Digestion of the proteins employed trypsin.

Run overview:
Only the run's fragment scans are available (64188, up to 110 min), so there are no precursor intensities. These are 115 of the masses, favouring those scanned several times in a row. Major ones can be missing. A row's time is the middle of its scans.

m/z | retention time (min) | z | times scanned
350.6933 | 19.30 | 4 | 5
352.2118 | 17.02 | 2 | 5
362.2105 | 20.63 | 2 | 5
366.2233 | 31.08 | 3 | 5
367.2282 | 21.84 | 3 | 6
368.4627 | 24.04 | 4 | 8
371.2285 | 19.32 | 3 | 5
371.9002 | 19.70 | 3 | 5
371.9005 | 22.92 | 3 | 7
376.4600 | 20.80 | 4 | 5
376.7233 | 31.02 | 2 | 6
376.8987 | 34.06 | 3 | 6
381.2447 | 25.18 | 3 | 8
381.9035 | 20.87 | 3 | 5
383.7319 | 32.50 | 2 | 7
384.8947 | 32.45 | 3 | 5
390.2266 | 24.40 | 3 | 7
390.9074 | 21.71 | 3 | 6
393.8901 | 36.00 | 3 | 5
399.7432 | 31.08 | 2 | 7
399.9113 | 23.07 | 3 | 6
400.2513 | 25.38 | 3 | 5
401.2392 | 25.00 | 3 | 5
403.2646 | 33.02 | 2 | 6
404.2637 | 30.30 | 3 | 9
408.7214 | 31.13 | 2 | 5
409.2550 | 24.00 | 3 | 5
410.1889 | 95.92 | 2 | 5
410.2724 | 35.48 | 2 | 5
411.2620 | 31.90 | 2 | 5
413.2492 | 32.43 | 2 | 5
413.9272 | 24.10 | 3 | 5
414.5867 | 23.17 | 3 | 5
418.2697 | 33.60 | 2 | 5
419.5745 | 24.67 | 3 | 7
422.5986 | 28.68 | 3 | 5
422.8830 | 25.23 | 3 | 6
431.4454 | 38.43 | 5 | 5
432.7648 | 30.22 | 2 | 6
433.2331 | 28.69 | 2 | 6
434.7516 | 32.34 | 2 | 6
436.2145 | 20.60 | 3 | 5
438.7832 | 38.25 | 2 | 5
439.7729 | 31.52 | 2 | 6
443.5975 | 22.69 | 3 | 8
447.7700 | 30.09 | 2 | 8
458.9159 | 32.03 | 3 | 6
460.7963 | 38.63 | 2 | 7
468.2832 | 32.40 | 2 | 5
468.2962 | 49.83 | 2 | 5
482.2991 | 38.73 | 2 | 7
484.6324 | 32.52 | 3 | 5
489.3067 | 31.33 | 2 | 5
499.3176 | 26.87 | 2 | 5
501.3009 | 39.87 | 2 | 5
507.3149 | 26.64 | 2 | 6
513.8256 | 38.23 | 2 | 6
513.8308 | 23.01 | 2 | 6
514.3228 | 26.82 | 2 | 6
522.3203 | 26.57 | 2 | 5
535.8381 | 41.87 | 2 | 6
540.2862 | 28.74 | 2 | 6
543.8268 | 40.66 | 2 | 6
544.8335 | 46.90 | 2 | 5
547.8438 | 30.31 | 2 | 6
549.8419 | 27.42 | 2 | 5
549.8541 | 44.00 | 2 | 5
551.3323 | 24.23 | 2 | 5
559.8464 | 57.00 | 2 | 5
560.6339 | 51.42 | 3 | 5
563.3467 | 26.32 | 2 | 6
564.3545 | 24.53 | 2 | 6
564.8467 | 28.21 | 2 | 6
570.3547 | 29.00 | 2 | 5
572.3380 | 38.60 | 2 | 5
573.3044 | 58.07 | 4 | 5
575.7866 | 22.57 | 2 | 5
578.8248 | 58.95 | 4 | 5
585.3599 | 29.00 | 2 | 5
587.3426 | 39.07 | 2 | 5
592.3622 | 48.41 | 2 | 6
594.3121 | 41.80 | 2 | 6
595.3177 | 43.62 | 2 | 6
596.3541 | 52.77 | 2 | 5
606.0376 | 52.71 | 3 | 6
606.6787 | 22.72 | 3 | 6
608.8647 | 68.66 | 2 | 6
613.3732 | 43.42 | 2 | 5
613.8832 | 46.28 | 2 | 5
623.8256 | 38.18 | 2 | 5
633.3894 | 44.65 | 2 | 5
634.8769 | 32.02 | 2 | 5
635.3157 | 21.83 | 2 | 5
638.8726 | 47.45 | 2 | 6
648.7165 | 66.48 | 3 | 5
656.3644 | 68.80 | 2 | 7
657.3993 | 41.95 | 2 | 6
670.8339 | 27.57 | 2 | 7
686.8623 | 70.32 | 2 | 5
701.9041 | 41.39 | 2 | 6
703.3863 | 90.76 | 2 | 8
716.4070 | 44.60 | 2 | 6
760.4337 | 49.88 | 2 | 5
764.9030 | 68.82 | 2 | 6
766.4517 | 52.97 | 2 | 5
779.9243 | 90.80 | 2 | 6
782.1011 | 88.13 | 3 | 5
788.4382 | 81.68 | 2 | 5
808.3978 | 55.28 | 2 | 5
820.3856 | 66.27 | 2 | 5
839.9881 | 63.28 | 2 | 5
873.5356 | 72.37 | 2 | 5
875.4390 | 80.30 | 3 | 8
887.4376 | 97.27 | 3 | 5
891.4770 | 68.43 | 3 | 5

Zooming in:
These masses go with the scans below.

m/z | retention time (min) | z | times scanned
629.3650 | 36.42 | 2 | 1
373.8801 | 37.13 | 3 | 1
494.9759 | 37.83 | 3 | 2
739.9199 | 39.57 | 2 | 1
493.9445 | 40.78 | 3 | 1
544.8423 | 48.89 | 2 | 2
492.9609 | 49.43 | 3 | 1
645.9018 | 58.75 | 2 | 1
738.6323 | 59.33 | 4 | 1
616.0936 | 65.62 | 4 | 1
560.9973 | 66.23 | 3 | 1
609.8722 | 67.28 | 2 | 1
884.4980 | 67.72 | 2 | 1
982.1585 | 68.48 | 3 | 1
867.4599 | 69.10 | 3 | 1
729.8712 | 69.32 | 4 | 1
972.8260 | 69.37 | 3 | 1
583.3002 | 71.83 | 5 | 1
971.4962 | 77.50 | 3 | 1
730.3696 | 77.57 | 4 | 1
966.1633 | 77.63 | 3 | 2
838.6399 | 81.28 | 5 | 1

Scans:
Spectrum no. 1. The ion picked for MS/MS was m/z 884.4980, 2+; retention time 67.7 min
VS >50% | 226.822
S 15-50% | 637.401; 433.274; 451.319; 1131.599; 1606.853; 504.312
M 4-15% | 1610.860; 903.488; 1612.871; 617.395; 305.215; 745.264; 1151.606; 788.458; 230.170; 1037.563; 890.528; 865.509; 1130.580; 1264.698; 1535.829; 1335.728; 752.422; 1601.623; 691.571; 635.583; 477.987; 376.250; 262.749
Likeliest peptide: [+304.2071]-QAINGDLDWK[+304.2071]
How sure: 99%
Alternative assignments: -
Fragment assignments:
intact tag	305.215
b1+	433.274
y1+	451.319
b2+	504.312
b3+	617.395
y2+	637.401
y3+	752.422
b5+	788.458
y4+	865.509
b6+	903.488
y6+	1037.563
b8+	1131.599
y7+	1151.606
y8+	1264.698
y9+	1335.728

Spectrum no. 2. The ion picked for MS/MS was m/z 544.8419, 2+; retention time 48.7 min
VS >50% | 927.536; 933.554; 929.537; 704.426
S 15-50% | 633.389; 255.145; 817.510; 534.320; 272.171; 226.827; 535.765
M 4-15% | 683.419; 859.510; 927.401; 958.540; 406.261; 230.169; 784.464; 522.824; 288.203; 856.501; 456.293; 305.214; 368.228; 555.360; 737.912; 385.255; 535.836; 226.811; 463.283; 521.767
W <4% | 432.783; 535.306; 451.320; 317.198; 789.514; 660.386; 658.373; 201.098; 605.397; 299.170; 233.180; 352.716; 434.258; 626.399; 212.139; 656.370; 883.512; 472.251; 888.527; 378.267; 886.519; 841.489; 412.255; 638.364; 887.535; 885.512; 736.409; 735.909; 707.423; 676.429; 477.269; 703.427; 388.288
Likeliest peptide: [+304.2071]-TGAVALPR
How sure: 99%
Alternative assignments: -
Fragment assignments:
y2-NH3+	255.145
y2+	272.171
internal-GAVA	299.170
intact tag	305.214
y3-NH3+	368.228
a1+	378.267
y3+	385.255
b1+	406.261
y4+	456.293
b2+	463.283
b3+	534.320
prec-H2O++	535.836
y5+	555.360
a4+	605.397
y6+	626.399
b4+	633.389
a5+	676.429
y7+	683.419
b5+	704.426
a6+	789.514
b6+	817.510

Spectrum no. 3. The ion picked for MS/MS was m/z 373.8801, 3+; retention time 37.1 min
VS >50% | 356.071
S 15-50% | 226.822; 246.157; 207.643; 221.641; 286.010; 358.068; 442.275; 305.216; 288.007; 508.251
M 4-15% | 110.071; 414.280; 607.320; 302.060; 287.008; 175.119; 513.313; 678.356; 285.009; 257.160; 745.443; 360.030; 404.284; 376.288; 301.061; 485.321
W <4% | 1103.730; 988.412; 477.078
Likeliest peptide: [+304.2071]-HAVFDAR
How sure: 80%
Alternative assignments: another sequence or form (20%)
Fragment assignments:
immonium H	110.071
y1+	175.119
b1++	221.641
y2+	246.157
b2++	257.160
intact tag	305.216
a1+	414.280
b1+	442.275
a2+	485.321
y4+	508.251
b2+	513.313
y5+	607.320
y6+	678.356

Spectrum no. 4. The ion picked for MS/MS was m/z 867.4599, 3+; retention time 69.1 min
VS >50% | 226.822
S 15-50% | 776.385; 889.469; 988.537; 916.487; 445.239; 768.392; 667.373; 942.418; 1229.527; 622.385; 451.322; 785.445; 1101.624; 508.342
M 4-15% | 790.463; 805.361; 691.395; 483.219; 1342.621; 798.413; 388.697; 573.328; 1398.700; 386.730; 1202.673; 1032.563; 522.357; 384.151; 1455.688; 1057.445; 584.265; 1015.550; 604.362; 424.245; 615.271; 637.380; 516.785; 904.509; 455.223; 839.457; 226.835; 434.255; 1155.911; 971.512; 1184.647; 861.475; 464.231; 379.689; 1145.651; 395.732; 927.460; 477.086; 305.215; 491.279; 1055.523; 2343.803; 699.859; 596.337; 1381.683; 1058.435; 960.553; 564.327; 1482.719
Likeliest peptide: [+304.2071]-GENGNLVITPDGNVMYNGK[+304.2071]
How sure: 99%
Alternative assignments: -
Fragment assignments:
intact tag	305.215
internal-PDGN	384.151
y1+	451.322
internal-PDGNV	483.219
b2+	491.279
y2+	508.342
y3+	622.385
y10++	699.859
b5+	776.385
y4+	785.445
y12-NH3++	798.413
a6+	861.475
b6+	889.469
y5+	916.487
b7-NH3+	971.512
b7+	988.537
y6+	1015.550
b8+	1101.624
b9+	1202.673
y10-NH3+	1381.683
y10+	1398.700
y11-NH3+	1482.719
Likely interfering peptide: [+304.2071]-AVESVGGQLLITADHGNAEQMR/3 at m/z 867.45, with b3+ 604.362, b4+ 691.395, b5+ 790.463, y7+ 805.361, b7+ 904.509, y8+ 942.418, b8+ 1032.563, y9+ 1057.445, b9+ 1145.651, y11+ 1229.527, y12+ 1342.621

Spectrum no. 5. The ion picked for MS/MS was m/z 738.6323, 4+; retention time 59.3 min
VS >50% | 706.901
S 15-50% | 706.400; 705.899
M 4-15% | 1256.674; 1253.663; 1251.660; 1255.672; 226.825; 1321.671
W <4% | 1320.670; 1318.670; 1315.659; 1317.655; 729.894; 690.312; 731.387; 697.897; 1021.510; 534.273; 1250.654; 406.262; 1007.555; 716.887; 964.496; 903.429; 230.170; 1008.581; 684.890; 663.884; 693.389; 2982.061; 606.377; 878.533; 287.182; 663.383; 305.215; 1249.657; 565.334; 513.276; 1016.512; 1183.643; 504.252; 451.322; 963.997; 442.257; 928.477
Likeliest peptide: [+304.2071]-QINNHNANEAINHGFALVTEERR
How sure: 60%
Alternative assignments: another sequence or form (40%)
Fragment assignments:
intact tag	305.215
y3-H2O+	442.257
b6++	513.276
y16++	928.477
y17++	963.997
y17++ M+1	964.496
b16-H2O++	1016.512
b9-H2O+	1321.671

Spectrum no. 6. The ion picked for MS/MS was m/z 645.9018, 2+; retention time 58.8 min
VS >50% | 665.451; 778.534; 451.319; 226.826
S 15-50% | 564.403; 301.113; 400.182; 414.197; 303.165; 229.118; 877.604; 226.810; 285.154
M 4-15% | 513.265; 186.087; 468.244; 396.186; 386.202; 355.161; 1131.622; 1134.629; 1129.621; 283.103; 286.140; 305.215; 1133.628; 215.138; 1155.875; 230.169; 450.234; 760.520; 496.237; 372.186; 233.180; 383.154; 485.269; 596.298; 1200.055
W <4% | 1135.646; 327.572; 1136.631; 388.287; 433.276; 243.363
Likeliest peptide: [+42.0106]-TQQITLIK[+304.2071]
How sure: 90%
Alternative assignments: -
Fragment assignments:
intact tag	305.215
a3+	372.186
b3-NH3+	383.154
b3+	400.182
y1+	451.319
a4+	485.269
b4-NH3+	496.237
b4+	513.265
y2+	564.403
b5-H2O+	596.298
y4-H2O+	760.520
y4+	778.534

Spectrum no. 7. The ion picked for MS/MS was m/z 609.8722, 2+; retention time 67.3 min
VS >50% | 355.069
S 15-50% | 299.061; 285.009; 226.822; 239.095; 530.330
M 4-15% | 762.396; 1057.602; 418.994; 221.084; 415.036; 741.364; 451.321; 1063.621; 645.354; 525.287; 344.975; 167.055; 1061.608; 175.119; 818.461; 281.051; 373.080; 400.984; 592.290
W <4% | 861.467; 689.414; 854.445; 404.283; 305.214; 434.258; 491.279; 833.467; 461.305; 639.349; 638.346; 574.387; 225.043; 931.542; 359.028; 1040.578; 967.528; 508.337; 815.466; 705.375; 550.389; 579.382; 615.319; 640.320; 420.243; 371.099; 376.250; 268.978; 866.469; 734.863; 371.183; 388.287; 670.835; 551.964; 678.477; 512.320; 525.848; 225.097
Likeliest peptide: [+304.2071]-VGIN[+0.9840]ELLR
How sure: 90%
Alternative assignments: -
Fragment assignments:
y1+	175.119
intact tag	305.214
b1+	404.283
b2+	461.305
y4-H2O+	512.320
y4+	530.330
b3+	574.387
y5+	645.354
b4+	689.414
y7+	815.466
b5+	818.461
b6+	931.542

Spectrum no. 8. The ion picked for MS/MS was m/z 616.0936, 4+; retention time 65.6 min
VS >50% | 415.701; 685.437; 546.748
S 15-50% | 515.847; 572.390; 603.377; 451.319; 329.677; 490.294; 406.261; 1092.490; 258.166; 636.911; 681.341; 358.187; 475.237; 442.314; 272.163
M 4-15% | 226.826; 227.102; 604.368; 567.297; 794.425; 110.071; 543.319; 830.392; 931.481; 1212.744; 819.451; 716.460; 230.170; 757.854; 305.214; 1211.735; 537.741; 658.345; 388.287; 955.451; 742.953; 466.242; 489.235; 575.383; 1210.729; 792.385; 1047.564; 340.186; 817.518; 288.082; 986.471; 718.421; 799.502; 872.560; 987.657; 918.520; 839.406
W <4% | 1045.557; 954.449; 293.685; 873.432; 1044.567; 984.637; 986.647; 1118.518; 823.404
Likeliest peptide: [+304.2071]-THDGDFDPELFK[+304.2071]K[+304.2071]
How sure: 99%
Alternative assignments: -
Fragment assignments:
immonium H	110.071
internal-PE	227.102
b2++	272.163
internal-DGD	288.082
intact tag	305.214
b3++	329.677
internal-PEL	340.186
b4++	358.187
b1+	406.261
b5++	415.701
y2++	442.314
y1+	451.319
b6++	489.235
y3++	515.847
b7-H2O++	537.741
b2+	543.319
b7++	546.748
y4++	572.390
y5++	636.911
b3+	658.345
y6++	685.437
y7++	742.953
b5+	830.392
b7+	1092.490
Likely interfering peptide: [+304.2071]-QGLITLQDDELHINPAHSR/4 at m/z 616.08, with b2+ 490.294, y5+ 567.297, b3+ 603.377, y6+ 681.341, b4+ 716.460, y7+ 794.425, y8+ 931.481, y9+ 1044.567

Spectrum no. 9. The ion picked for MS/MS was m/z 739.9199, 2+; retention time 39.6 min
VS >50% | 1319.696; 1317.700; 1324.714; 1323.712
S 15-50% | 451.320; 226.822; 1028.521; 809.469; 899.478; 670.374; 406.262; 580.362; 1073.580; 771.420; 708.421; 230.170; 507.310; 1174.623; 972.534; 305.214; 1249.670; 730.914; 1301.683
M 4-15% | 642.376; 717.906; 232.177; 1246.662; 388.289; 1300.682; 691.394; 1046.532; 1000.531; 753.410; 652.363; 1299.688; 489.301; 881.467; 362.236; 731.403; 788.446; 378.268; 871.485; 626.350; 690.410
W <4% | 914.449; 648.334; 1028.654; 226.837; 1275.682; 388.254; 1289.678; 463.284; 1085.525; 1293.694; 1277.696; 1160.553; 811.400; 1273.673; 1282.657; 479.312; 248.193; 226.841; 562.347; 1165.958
Likeliest peptide: [+304.2071]-TTYTQEK[+304.2071]
How sure: 99%
Alternative assignments: -
Fragment assignments:
intact tag	305.214
a1+	378.268
b1+	406.262
y1+	451.320
a2+	479.312
b2-H2O+	489.301
b2+	507.310
y2-H2O+	562.347
y2+	580.362
a3+	642.376
b3-H2O+	652.363
b3+	670.374
y3-H2O+	690.410
y3-NH3+	691.394
y3+	708.421
prec-H2O++	730.914
prec-NH3++	731.403
b4-H2O+	753.410
b4+	771.420
y4+	809.469
a5+	871.485
b5-H2O+	881.467
b5+	899.478
y5+	972.534
a6+	1000.531
b6+	1028.521
y6+	1073.580

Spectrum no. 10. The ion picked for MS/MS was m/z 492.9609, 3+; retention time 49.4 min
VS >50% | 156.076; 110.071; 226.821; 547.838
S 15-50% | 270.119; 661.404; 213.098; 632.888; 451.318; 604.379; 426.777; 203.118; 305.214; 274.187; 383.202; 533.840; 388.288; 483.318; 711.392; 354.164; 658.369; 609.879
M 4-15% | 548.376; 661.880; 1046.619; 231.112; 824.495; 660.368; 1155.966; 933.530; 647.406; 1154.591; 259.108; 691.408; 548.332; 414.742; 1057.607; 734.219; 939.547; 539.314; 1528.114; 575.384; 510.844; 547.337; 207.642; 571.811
Likeliest peptide: [+304.2071]-K[+304.2071]DLELGGH
How sure: 99%
Alternative assignments: -
Fragment assignments:
immonium H	110.071
y1+	156.076
y2+	213.098
y3+	270.119
intact tag	305.214
y4+	383.202
b2++	426.777
b3++	483.318
b4++	547.838
b5++	604.379
b6++	632.888
b7++	661.404

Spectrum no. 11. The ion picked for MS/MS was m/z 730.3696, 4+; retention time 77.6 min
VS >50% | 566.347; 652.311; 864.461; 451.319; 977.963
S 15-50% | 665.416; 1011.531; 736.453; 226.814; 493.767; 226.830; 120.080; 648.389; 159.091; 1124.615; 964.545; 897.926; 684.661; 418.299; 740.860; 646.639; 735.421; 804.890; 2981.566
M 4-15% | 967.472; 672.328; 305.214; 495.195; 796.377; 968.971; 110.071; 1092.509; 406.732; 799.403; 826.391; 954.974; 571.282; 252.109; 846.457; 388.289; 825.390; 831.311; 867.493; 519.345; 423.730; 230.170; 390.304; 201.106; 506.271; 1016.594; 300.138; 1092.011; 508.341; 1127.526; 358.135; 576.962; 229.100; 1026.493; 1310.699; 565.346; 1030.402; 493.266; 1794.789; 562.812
Likeliest peptide: [+304.2071]-ITESEFLWQHNQDPMAVDK[+304.2071] and a sodium ion in place of a proton (+21.982 Da), position not fixed by the fragments
How sure: 90%
Alternative assignments: -
Fragment assignments:
immonium H	110.071
immonium F	120.080
immonium W	159.091
internal-PM-CO	201.106
internal-PM	229.100
internal-HN	252.109
internal-PMA	300.138
intact tag	305.214
a1+	390.304
b1+	418.299
y1+	451.319
b2+	519.345
y2+	566.347
b3+	648.389
y3+	665.416
y9++	672.328
b4+	735.421
y4+	736.453
y10++	740.860
y11-NH3++	796.377
y11++	804.890
b5-H2O+	846.457
b5+	864.461
y5+	867.493
y12++	897.926
y6+	964.545
b13++	977.963
b6+	1011.531
b14++	1026.493
b15++	1092.011
b15++ M+1	1092.509
b7+	1124.615
b16++	1127.526
b8+	1310.699

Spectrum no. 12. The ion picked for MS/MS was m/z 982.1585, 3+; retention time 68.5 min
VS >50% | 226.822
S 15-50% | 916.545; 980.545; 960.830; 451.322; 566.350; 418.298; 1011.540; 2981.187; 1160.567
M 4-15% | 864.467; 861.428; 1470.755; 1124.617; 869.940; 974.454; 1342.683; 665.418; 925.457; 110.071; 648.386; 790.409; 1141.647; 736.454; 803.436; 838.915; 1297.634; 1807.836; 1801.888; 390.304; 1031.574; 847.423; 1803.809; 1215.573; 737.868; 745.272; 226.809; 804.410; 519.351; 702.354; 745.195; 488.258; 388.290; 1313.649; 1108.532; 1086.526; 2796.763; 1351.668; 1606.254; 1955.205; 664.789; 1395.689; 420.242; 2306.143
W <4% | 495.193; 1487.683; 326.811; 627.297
Compared with scan 11, this peptide measures about 26.00 Da heavier. Recurring here: scan 11's b3+, b5+, b6+, b7+, y1+, y2+, y3+ and y4+.
Likeliest peptide: [+304.2071]-ITESEFLW[+31.9898]QHNQDPM[+15.9949]AVDK[+304.2071]
How sure: 80%
Alternative assignments: [+304.2071]-ITESEFLW[+31.9898]QHNQDP[+15.9949]MAVDK[+304.2071] (5%)
Fragment assignments under the best match:
immonium H	110.071
a1+	390.304
b1+	418.298
y1+	451.322
b2+	519.351
y2+	566.350
b3+	648.386
y3+	665.418
y4+	736.454
y10++	737.868
b10++	804.410
b11++	861.428
b5+	864.467
y6-CH4SO+	916.545
b12++	925.457
prec-CH4SO+++	960.830
b13-NH3++	974.454
y6+	980.545
b6+	1011.540
y7-CH4SO+	1031.574
b7+	1124.617
b8+	1342.683
b9+	1470.755
y12-NH3+	1803.809

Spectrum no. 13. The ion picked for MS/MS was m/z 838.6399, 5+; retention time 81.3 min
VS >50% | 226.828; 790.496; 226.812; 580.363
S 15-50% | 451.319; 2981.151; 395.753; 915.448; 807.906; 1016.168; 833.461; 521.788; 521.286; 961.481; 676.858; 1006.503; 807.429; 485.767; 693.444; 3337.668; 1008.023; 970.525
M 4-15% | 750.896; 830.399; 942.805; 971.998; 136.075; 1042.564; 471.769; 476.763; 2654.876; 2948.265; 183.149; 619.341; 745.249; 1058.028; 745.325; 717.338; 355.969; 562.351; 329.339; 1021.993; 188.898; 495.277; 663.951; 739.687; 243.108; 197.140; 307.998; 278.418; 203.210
Likeliest peptide: [+304.2071]-IENATHAPVDFDTNIATTITAHDAGYINQPLEK[+304.2071]
How sure: 90%
Alternative assignments: -
Fragment assignments:
immonium Y	136.075
internal-NQ	243.108
y4++	395.753
y1+	451.319
b6-H2O++	476.763
b6++	485.767
b7++	521.286
b7++ M+1	521.788
y2-H2O+	562.351
y2+	580.363
b9++	619.341
b10++	676.858
y3+	693.444
y4+	790.496
b12++	807.906
b5+	833.461
b14++	915.448
b6+	970.525
b15++	971.998
b17++	1058.028

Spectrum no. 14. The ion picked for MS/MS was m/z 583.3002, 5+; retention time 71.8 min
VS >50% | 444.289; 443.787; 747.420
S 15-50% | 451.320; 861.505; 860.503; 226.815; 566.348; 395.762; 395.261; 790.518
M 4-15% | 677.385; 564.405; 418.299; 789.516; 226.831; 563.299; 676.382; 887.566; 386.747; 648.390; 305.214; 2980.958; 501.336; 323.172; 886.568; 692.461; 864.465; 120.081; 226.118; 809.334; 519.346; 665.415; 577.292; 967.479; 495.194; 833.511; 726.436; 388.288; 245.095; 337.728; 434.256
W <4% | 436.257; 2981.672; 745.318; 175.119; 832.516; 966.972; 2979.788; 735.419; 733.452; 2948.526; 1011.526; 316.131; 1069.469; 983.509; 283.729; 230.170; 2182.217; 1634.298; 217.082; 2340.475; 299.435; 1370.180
Compared with scan 11, the neutral mass is about 5.98 Da lighter. Shared peaks include that scan's b2+, b3+, b4+, b5+, b6+, y1+, y2+ and y3+.
Likeliest peptide: [+304.2071]-ITESEFLWQHNQDPM[+15.9949]AVDK[+304.2071]
How sure: 98%
Alternative assignments: -
Fragment assignments:
immonium F	120.081
intact tag	305.214
b1+	418.299
y1+	451.320
b2-H2O+	501.336
b2+	519.346
y2+	566.348
b3+	648.390
y3+	665.415
b4+	735.419
b5+	864.465
b13++	966.972
b13++ M+1	967.479
b6+	1011.526
Likely interfering peptide: [+304.2071]-EELAIPPQIK[+304.2071]/3 at m/z 582.69, with b2+ 563.299, y2+ 564.405, b3+ 676.382, y3+ 692.461, b4+ 747.420, y4+ 789.516, b5+ 860.503, y5+ 886.568

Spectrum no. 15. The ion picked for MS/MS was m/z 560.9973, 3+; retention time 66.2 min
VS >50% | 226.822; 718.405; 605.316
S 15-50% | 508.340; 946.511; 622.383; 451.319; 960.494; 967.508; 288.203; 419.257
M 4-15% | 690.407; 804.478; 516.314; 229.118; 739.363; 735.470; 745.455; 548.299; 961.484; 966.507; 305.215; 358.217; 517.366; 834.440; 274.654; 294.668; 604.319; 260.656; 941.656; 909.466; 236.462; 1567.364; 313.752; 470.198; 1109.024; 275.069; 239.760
Likeliest peptide: [+304.2071]-NEGLIDLNGK[+304.2071]
How sure: 99%
Alternative assignments: -
Fragment assignments:
internal-ID	229.118
intact tag	305.215
b1+	419.257
y1+	451.319
y2+	508.340
b2+	548.299
b3+	605.316
y3+	622.383
a4+	690.407
b4+	718.405
y4+	735.470
b6+	946.511

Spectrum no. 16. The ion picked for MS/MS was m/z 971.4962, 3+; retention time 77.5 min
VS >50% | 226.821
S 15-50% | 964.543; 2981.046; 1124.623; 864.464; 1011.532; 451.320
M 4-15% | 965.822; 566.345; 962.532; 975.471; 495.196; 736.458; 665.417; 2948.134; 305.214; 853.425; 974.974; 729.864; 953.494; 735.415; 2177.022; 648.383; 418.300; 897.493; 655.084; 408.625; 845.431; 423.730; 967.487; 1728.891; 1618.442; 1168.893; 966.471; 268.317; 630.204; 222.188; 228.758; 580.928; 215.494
The same neutral mass as scan 14, in a different charge state, but 6 min later. A modification may sit on another residue here, which would move the fragments between the two sites. Shared peaks include scan 14's b1+, b3+, b4+, b5+, b6+, y1+, y2+ and y3+.
Likeliest peptide: [+304.2071]-ITESEFLW[+15.9949]QHNQDPMAVDK[+304.2071]
How sure: 70%
Alternative assignments: [+304.2071]-ITESEFLWQHNQDPM[+15.9949]AVDK[+304.2071] (20%); [+304.2071]-ITESEFLWQH[+15.9949]NQDPMAVDK[+304.2071] (5%)
Fragment assignments under the best match:
intact tag	305.214
b1+	418.300
y1+	451.320
internal-HNQD	495.196
y2+	566.345
b3+	648.383
y3+	665.417
y10++	729.864
b4+	735.415
y4+	736.458
b11++	853.425
b5+	864.464
y6+	964.543
prec-NH3+++	965.822
b13-NH3++	966.471
b13++	974.974
b13++ M+1	975.471
b6+	1011.532
b7+	1124.623
b15+	2177.022

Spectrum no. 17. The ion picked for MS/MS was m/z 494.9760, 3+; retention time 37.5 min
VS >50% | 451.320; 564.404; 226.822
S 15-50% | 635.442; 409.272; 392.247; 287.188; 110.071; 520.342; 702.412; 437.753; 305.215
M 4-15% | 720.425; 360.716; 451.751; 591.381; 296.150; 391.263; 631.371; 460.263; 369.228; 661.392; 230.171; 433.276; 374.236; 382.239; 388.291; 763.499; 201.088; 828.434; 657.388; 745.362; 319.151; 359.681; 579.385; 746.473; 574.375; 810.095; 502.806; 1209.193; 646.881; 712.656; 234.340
Likeliest peptide: SK[+304.2071]AEQALK[+304.2071]
How sure: 99%
Alternative assignments: -
Fragment assignments:
internal-AE	201.088
b3-H2O++	287.188
intact tag	305.215
b4++	360.716
y1+	451.320
b6-NH3++	451.751
b6++	460.263
b2+	520.342
y2+	564.404
b3+	591.381
y3+	635.442
b4-H2O+	702.412
b4+	720.425
y4-NH3+	746.473
y4+	763.499

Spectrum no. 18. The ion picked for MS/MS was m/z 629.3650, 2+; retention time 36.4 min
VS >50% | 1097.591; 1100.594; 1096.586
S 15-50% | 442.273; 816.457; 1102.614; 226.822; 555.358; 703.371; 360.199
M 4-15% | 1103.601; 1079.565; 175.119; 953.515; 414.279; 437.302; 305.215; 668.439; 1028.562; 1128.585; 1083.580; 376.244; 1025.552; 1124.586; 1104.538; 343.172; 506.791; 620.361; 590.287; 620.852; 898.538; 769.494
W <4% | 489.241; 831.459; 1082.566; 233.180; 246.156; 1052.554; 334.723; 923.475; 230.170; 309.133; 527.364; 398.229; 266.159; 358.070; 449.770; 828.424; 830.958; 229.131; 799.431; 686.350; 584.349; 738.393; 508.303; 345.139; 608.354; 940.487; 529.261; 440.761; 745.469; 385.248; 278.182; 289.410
Likeliest peptide: [+304.2071]-HILTENAR
How sure: 99%
Alternative assignments: -
Fragment assignments:
y1+	175.119
y2-NH3+	229.131
y2+	246.156
intact tag	305.215
y3-NH3+	343.172
internal-TEN	345.139
y3+	360.199
b4-H2O++	376.244
b4++	385.248
a1+	414.279
b5-H2O++	440.761
b1+	442.273
b5++	449.770
y4+	489.241
b6++	506.791
a2+	527.364
b2+	555.358
y5+	590.287
prec-H2O++	620.361
prec-NH3++	620.852
b3+	668.439
y6-NH3+	686.350
y6+	703.371
b4+	769.494
y7-NH3+	799.431
y7+	816.457
b5+	898.538

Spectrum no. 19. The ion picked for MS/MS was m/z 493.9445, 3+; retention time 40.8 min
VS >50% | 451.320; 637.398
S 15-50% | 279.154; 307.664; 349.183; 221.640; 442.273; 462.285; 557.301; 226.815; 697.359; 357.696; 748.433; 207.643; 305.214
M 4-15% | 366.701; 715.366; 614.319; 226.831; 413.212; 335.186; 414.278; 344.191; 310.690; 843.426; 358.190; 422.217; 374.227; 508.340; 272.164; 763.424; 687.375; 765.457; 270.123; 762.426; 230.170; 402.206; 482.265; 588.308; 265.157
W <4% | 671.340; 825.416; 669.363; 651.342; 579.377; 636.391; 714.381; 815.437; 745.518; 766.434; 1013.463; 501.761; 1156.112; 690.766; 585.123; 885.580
Likeliest peptide: [+304.2071]-HDGTQWK[+304.2071]
How sure: 99%
Alternative assignments: -
Fragment assignments:
b1++	221.640
b2++	279.154
intact tag	305.214
b3++	307.664
y2-NH3++	310.690
b4-H2O++	349.183
b4++	358.190
b5-H2O++	413.212
a1+	414.278
b5++	422.217
b1+	442.273
y1+	451.320
b2+	557.301
b3+	614.319
y2+	637.398
a4+	687.375
b4-H2O+	697.359
b4+	715.366
y3-NH3+	748.433
y3+	765.457
a5+	815.437
b5-H2O+	825.416
b5+	843.426

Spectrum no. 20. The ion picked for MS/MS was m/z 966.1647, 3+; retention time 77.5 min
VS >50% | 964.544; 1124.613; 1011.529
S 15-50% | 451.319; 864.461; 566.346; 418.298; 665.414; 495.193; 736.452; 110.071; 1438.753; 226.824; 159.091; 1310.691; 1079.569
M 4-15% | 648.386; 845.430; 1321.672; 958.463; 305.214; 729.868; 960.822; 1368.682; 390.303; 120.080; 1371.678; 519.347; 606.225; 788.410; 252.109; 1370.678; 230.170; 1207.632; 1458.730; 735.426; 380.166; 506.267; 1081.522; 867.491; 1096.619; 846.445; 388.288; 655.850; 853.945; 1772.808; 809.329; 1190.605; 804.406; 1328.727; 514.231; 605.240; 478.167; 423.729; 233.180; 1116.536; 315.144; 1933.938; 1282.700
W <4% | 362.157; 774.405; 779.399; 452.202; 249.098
Against scan 14, this peptide measures about 15.99 Da lighter. Shared peaks include that scan's b2+, b3+, b4+, b5+, b6+, y1+, y2+ and y3+.
Likeliest peptide: [+304.2071]-ITESEFLWQHNQDPMAVDK[+304.2071]
How sure: 99%
Alternative assignments: -
Fragment assignments:
immonium H	110.071
immonium F	120.080
immonium W	159.091
internal-HN	252.109
intact tag	305.214
internal-WQ	315.144
internal-QHN	380.166
a1+	390.303
b1+	418.298
y1+	451.319
internal-WQH	452.202
internal-HNQD	495.193
internal-PMAVD	514.231
b2+	519.347
y2+	566.346
b3+	648.386
y3+	665.414
y10++	729.868
b4+	735.426
y4+	736.452
b10-H2O++	779.399
b10++	788.410
b11++	845.430
b5-H2O+	846.445
b5+	864.461
y5+	867.491
b13-NH3++	958.463
y6+	964.544
b6+	1011.529
y7+	1079.569
a7+	1096.619
b16++	1116.536
b7+	1124.613
y8-NH3+	1190.605
y8+	1207.632
a8+	1282.700
b8+	1310.691
y9+	1321.672
b9+	1438.753
y10+	1458.730

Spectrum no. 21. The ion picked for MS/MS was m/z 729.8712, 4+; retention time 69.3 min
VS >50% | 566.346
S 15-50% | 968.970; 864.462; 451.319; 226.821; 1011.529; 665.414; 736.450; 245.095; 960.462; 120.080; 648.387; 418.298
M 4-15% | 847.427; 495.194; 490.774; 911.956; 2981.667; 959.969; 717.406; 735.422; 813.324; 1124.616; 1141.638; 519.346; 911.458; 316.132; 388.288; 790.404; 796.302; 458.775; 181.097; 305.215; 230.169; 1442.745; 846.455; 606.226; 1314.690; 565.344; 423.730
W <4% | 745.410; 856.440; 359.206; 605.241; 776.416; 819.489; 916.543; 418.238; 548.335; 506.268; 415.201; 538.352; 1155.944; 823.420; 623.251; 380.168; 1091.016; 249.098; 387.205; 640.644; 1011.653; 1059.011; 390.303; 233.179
Compared with scan 14, this peptide measures about 3.99 Da heavier. Recurring here: that scan's b2+, b3+, b4+, b5+, b6+, y1+, y2+ and y3+. Shifted by that mass, divided by the ion's charge: scan 14's b13++ to 968.970.
Likeliest peptide: [+304.2071]-ITESEFLW[+3.9949]QHNQDPM[+15.9949]AVDK[+304.2071]
How sure: 80%
Alternative assignments: [+304.2071]-ITESEFLW[+3.9949]QHNQDP[+15.9949]MAVDK[+304.2071] (5%)
Fragment assignments under the best match:
immonium F	120.080
internal-PM[+15.9949]	245.095
intact tag	305.215
internal-PM[+15.9949]A	316.132
internal-QHN	380.168
a1+	390.303
internal-PM[+15.9949]AV	415.201
b1+	418.298
y1+	451.319
y6-CH4SO++	458.775
y6++	490.774
internal-HNQD	495.194
b2+	519.346
y2-H2O+	548.335
y2+	566.346
b3+	648.387
y3+	665.414
b4-H2O+	717.406
b4+	735.422
y4+	736.450
b10++	790.404
y5-CH4SO+	819.489
b5-H2O+	846.455
b11++	847.427
b5+	864.462
b12++	911.458
b12++ M+1	911.956
y6-CH4SO+	916.543
b13-H2O++	959.969
b13-NH3++	960.462
b13++	968.970
b6+	1011.529
b15++	1091.016
b7+	1124.616
b8+	1314.690
b9+	1442.745

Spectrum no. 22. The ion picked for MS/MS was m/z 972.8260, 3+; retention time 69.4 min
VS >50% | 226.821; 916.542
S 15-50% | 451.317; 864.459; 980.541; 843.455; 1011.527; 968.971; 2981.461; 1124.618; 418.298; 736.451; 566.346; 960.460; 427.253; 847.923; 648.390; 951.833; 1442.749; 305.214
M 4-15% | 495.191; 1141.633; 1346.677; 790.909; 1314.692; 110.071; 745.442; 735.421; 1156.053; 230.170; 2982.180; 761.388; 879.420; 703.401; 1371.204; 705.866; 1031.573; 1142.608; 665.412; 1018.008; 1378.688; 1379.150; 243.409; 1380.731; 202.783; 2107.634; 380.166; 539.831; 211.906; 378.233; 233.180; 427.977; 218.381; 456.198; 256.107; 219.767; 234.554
Against scan 14, this peptide measures about 3.99 Da heavier. Shared peaks include that scan's b1+, b3+, b4+, b5+, b6+, y1+, y2+ and y3+. Shifted by that mass, divided by the ion's charge: scan 14's b13++ to 968.971.
Likeliest peptide: [+304.2071]-ITESEFLW[+3.9949]QHNQDPM[+15.9949]AVDK[+304.2071]
How sure: 80%
Alternative assignments: [+304.2071]-ITESEFLW[+3.9949]QHNQDP[+15.9949]MAVDK[+304.2071] (10%)
Fragment assignments under the best match:
immonium H	110.071
intact tag	305.214
internal-QHN	380.166
b1+	418.298
y1+	451.317
internal-W[+3.9949]QH	456.198
internal-HNQD	495.191
y2+	566.346
b3+	648.390
y3+	665.412
b4+	735.421
y4+	736.451
b5+	864.459
y6-CH4SO+	916.542
b13-NH3++	960.460
b13++	968.971
y6+	980.541
b6+	1011.527
y14-H2O++	1018.008
y7-CH4SO+	1031.573
b7+	1124.618
b8+	1314.692
b9+	1442.749

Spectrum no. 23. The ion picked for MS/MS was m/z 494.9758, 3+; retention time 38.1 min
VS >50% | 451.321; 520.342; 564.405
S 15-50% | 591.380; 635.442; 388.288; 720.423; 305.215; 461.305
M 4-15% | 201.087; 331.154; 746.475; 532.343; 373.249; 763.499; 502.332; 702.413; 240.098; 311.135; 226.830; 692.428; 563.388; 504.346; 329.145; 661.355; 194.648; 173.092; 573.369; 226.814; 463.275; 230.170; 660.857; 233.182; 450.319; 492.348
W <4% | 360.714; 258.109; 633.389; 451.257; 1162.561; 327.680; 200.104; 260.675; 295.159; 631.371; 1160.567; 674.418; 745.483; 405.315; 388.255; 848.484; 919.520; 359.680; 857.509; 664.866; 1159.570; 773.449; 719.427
Same precursor as scan 17. The peaks in common include that scan's b2+, b3+, b4+, b4++, y1+, y2+, y3+ and y4+.
Likeliest peptide: SK[+304.2071]AEQALK[+304.2071]
How sure: 99%
Alternative assignments: -
Fragment assignments:
internal-AE-CO	173.092
internal-QA	200.104
internal-AE	201.087
internal-EQ-H2O	240.098
internal-EQ	258.109
b2++	260.675
intact tag	305.215
internal-AEQ-H2O	311.135
internal-AEQ	329.145
b4++	360.714
b6-H2O++	451.257
y1+	451.321
a2+	492.348
b2-H2O+	502.332
internal-K[+304.2071]A	504.346
b2+	520.342
a3+	563.388
y2+	564.405
b3-H2O+	573.369
b3+	591.380
internal-K[+304.2071]AE	633.389
y3+	635.442
a4+	692.428
b4-H2O+	702.413
b4+	720.423
y4-NH3+	746.475
y4+	763.499
b5+	848.484
b6+	919.520

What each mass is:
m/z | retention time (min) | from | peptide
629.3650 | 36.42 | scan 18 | [+304.2071]-HILTENAR
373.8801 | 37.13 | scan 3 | [+304.2071]-HAVFDAR (uncertain)
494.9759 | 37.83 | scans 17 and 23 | SK[+304.2071]AEQALK[+304.2071]
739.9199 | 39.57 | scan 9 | [+304.2071]-TTYTQEK[+304.2071]
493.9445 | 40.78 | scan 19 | [+304.2071]-HDGTQWK[+304.2071]
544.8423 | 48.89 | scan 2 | [+304.2071]-TGAVALPR
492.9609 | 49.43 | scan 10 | [+304.2071]-K[+304.2071]DLELGGH
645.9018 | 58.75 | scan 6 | [+42.0106]-TQQITLIK[+304.2071]
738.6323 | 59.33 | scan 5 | [+304.2071]-QINNHNANEAINHGFALVTEERR (uncertain)
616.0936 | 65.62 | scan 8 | [+304.2071]-THDGDFDPELFK[+304.2071]K[+304.2071]
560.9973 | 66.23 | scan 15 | [+304.2071]-NEGLIDLNGK[+304.2071]
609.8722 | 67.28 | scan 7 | [+304.2071]-VGIN[+0.9840]ELLR
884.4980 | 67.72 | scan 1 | [+304.2071]-QAINGDLDWK[+304.2071]
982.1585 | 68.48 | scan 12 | [+304.2071]-ITESEFLW[+31.9898]QHNQDPM[+15.9949]AVDK[+304.2071] (site uncertain)
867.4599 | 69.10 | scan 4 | [+304.2071]-GENGNLVITPDGNVMYNGK[+304.2071]
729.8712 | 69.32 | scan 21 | [+304.2071]-ITESEFLW[+3.9949]QHNQDPM[+15.9949]AVDK[+304.2071] (site uncertain)
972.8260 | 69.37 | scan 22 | [+304.2071]-ITESEFLW[+3.9949]QHNQDPM[+15.9949]AVDK[+304.2071] (site uncertain)
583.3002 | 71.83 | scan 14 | [+304.2071]-ITESEFLWQHNQDPM[+15.9949]AVDK[+304.2071]
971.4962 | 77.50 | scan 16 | [+304.2071]-ITESEFLW[+15.9949]QHNQDPMAVDK[+304.2071] (site uncertain)
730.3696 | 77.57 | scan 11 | [+304.2071]-ITESEFLWQHNQDPMAVDK[+304.2071], carrying a sodium ion in place of a proton (+21.982 Da) at an undetermined site
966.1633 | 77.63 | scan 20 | [+304.2071]-ITESEFLWQHNQDPMAVDK[+304.2071]
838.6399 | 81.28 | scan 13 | [+304.2071]-IENATHAPVDFDTNIATTITAHDAGYINQPLEK[+304.2071]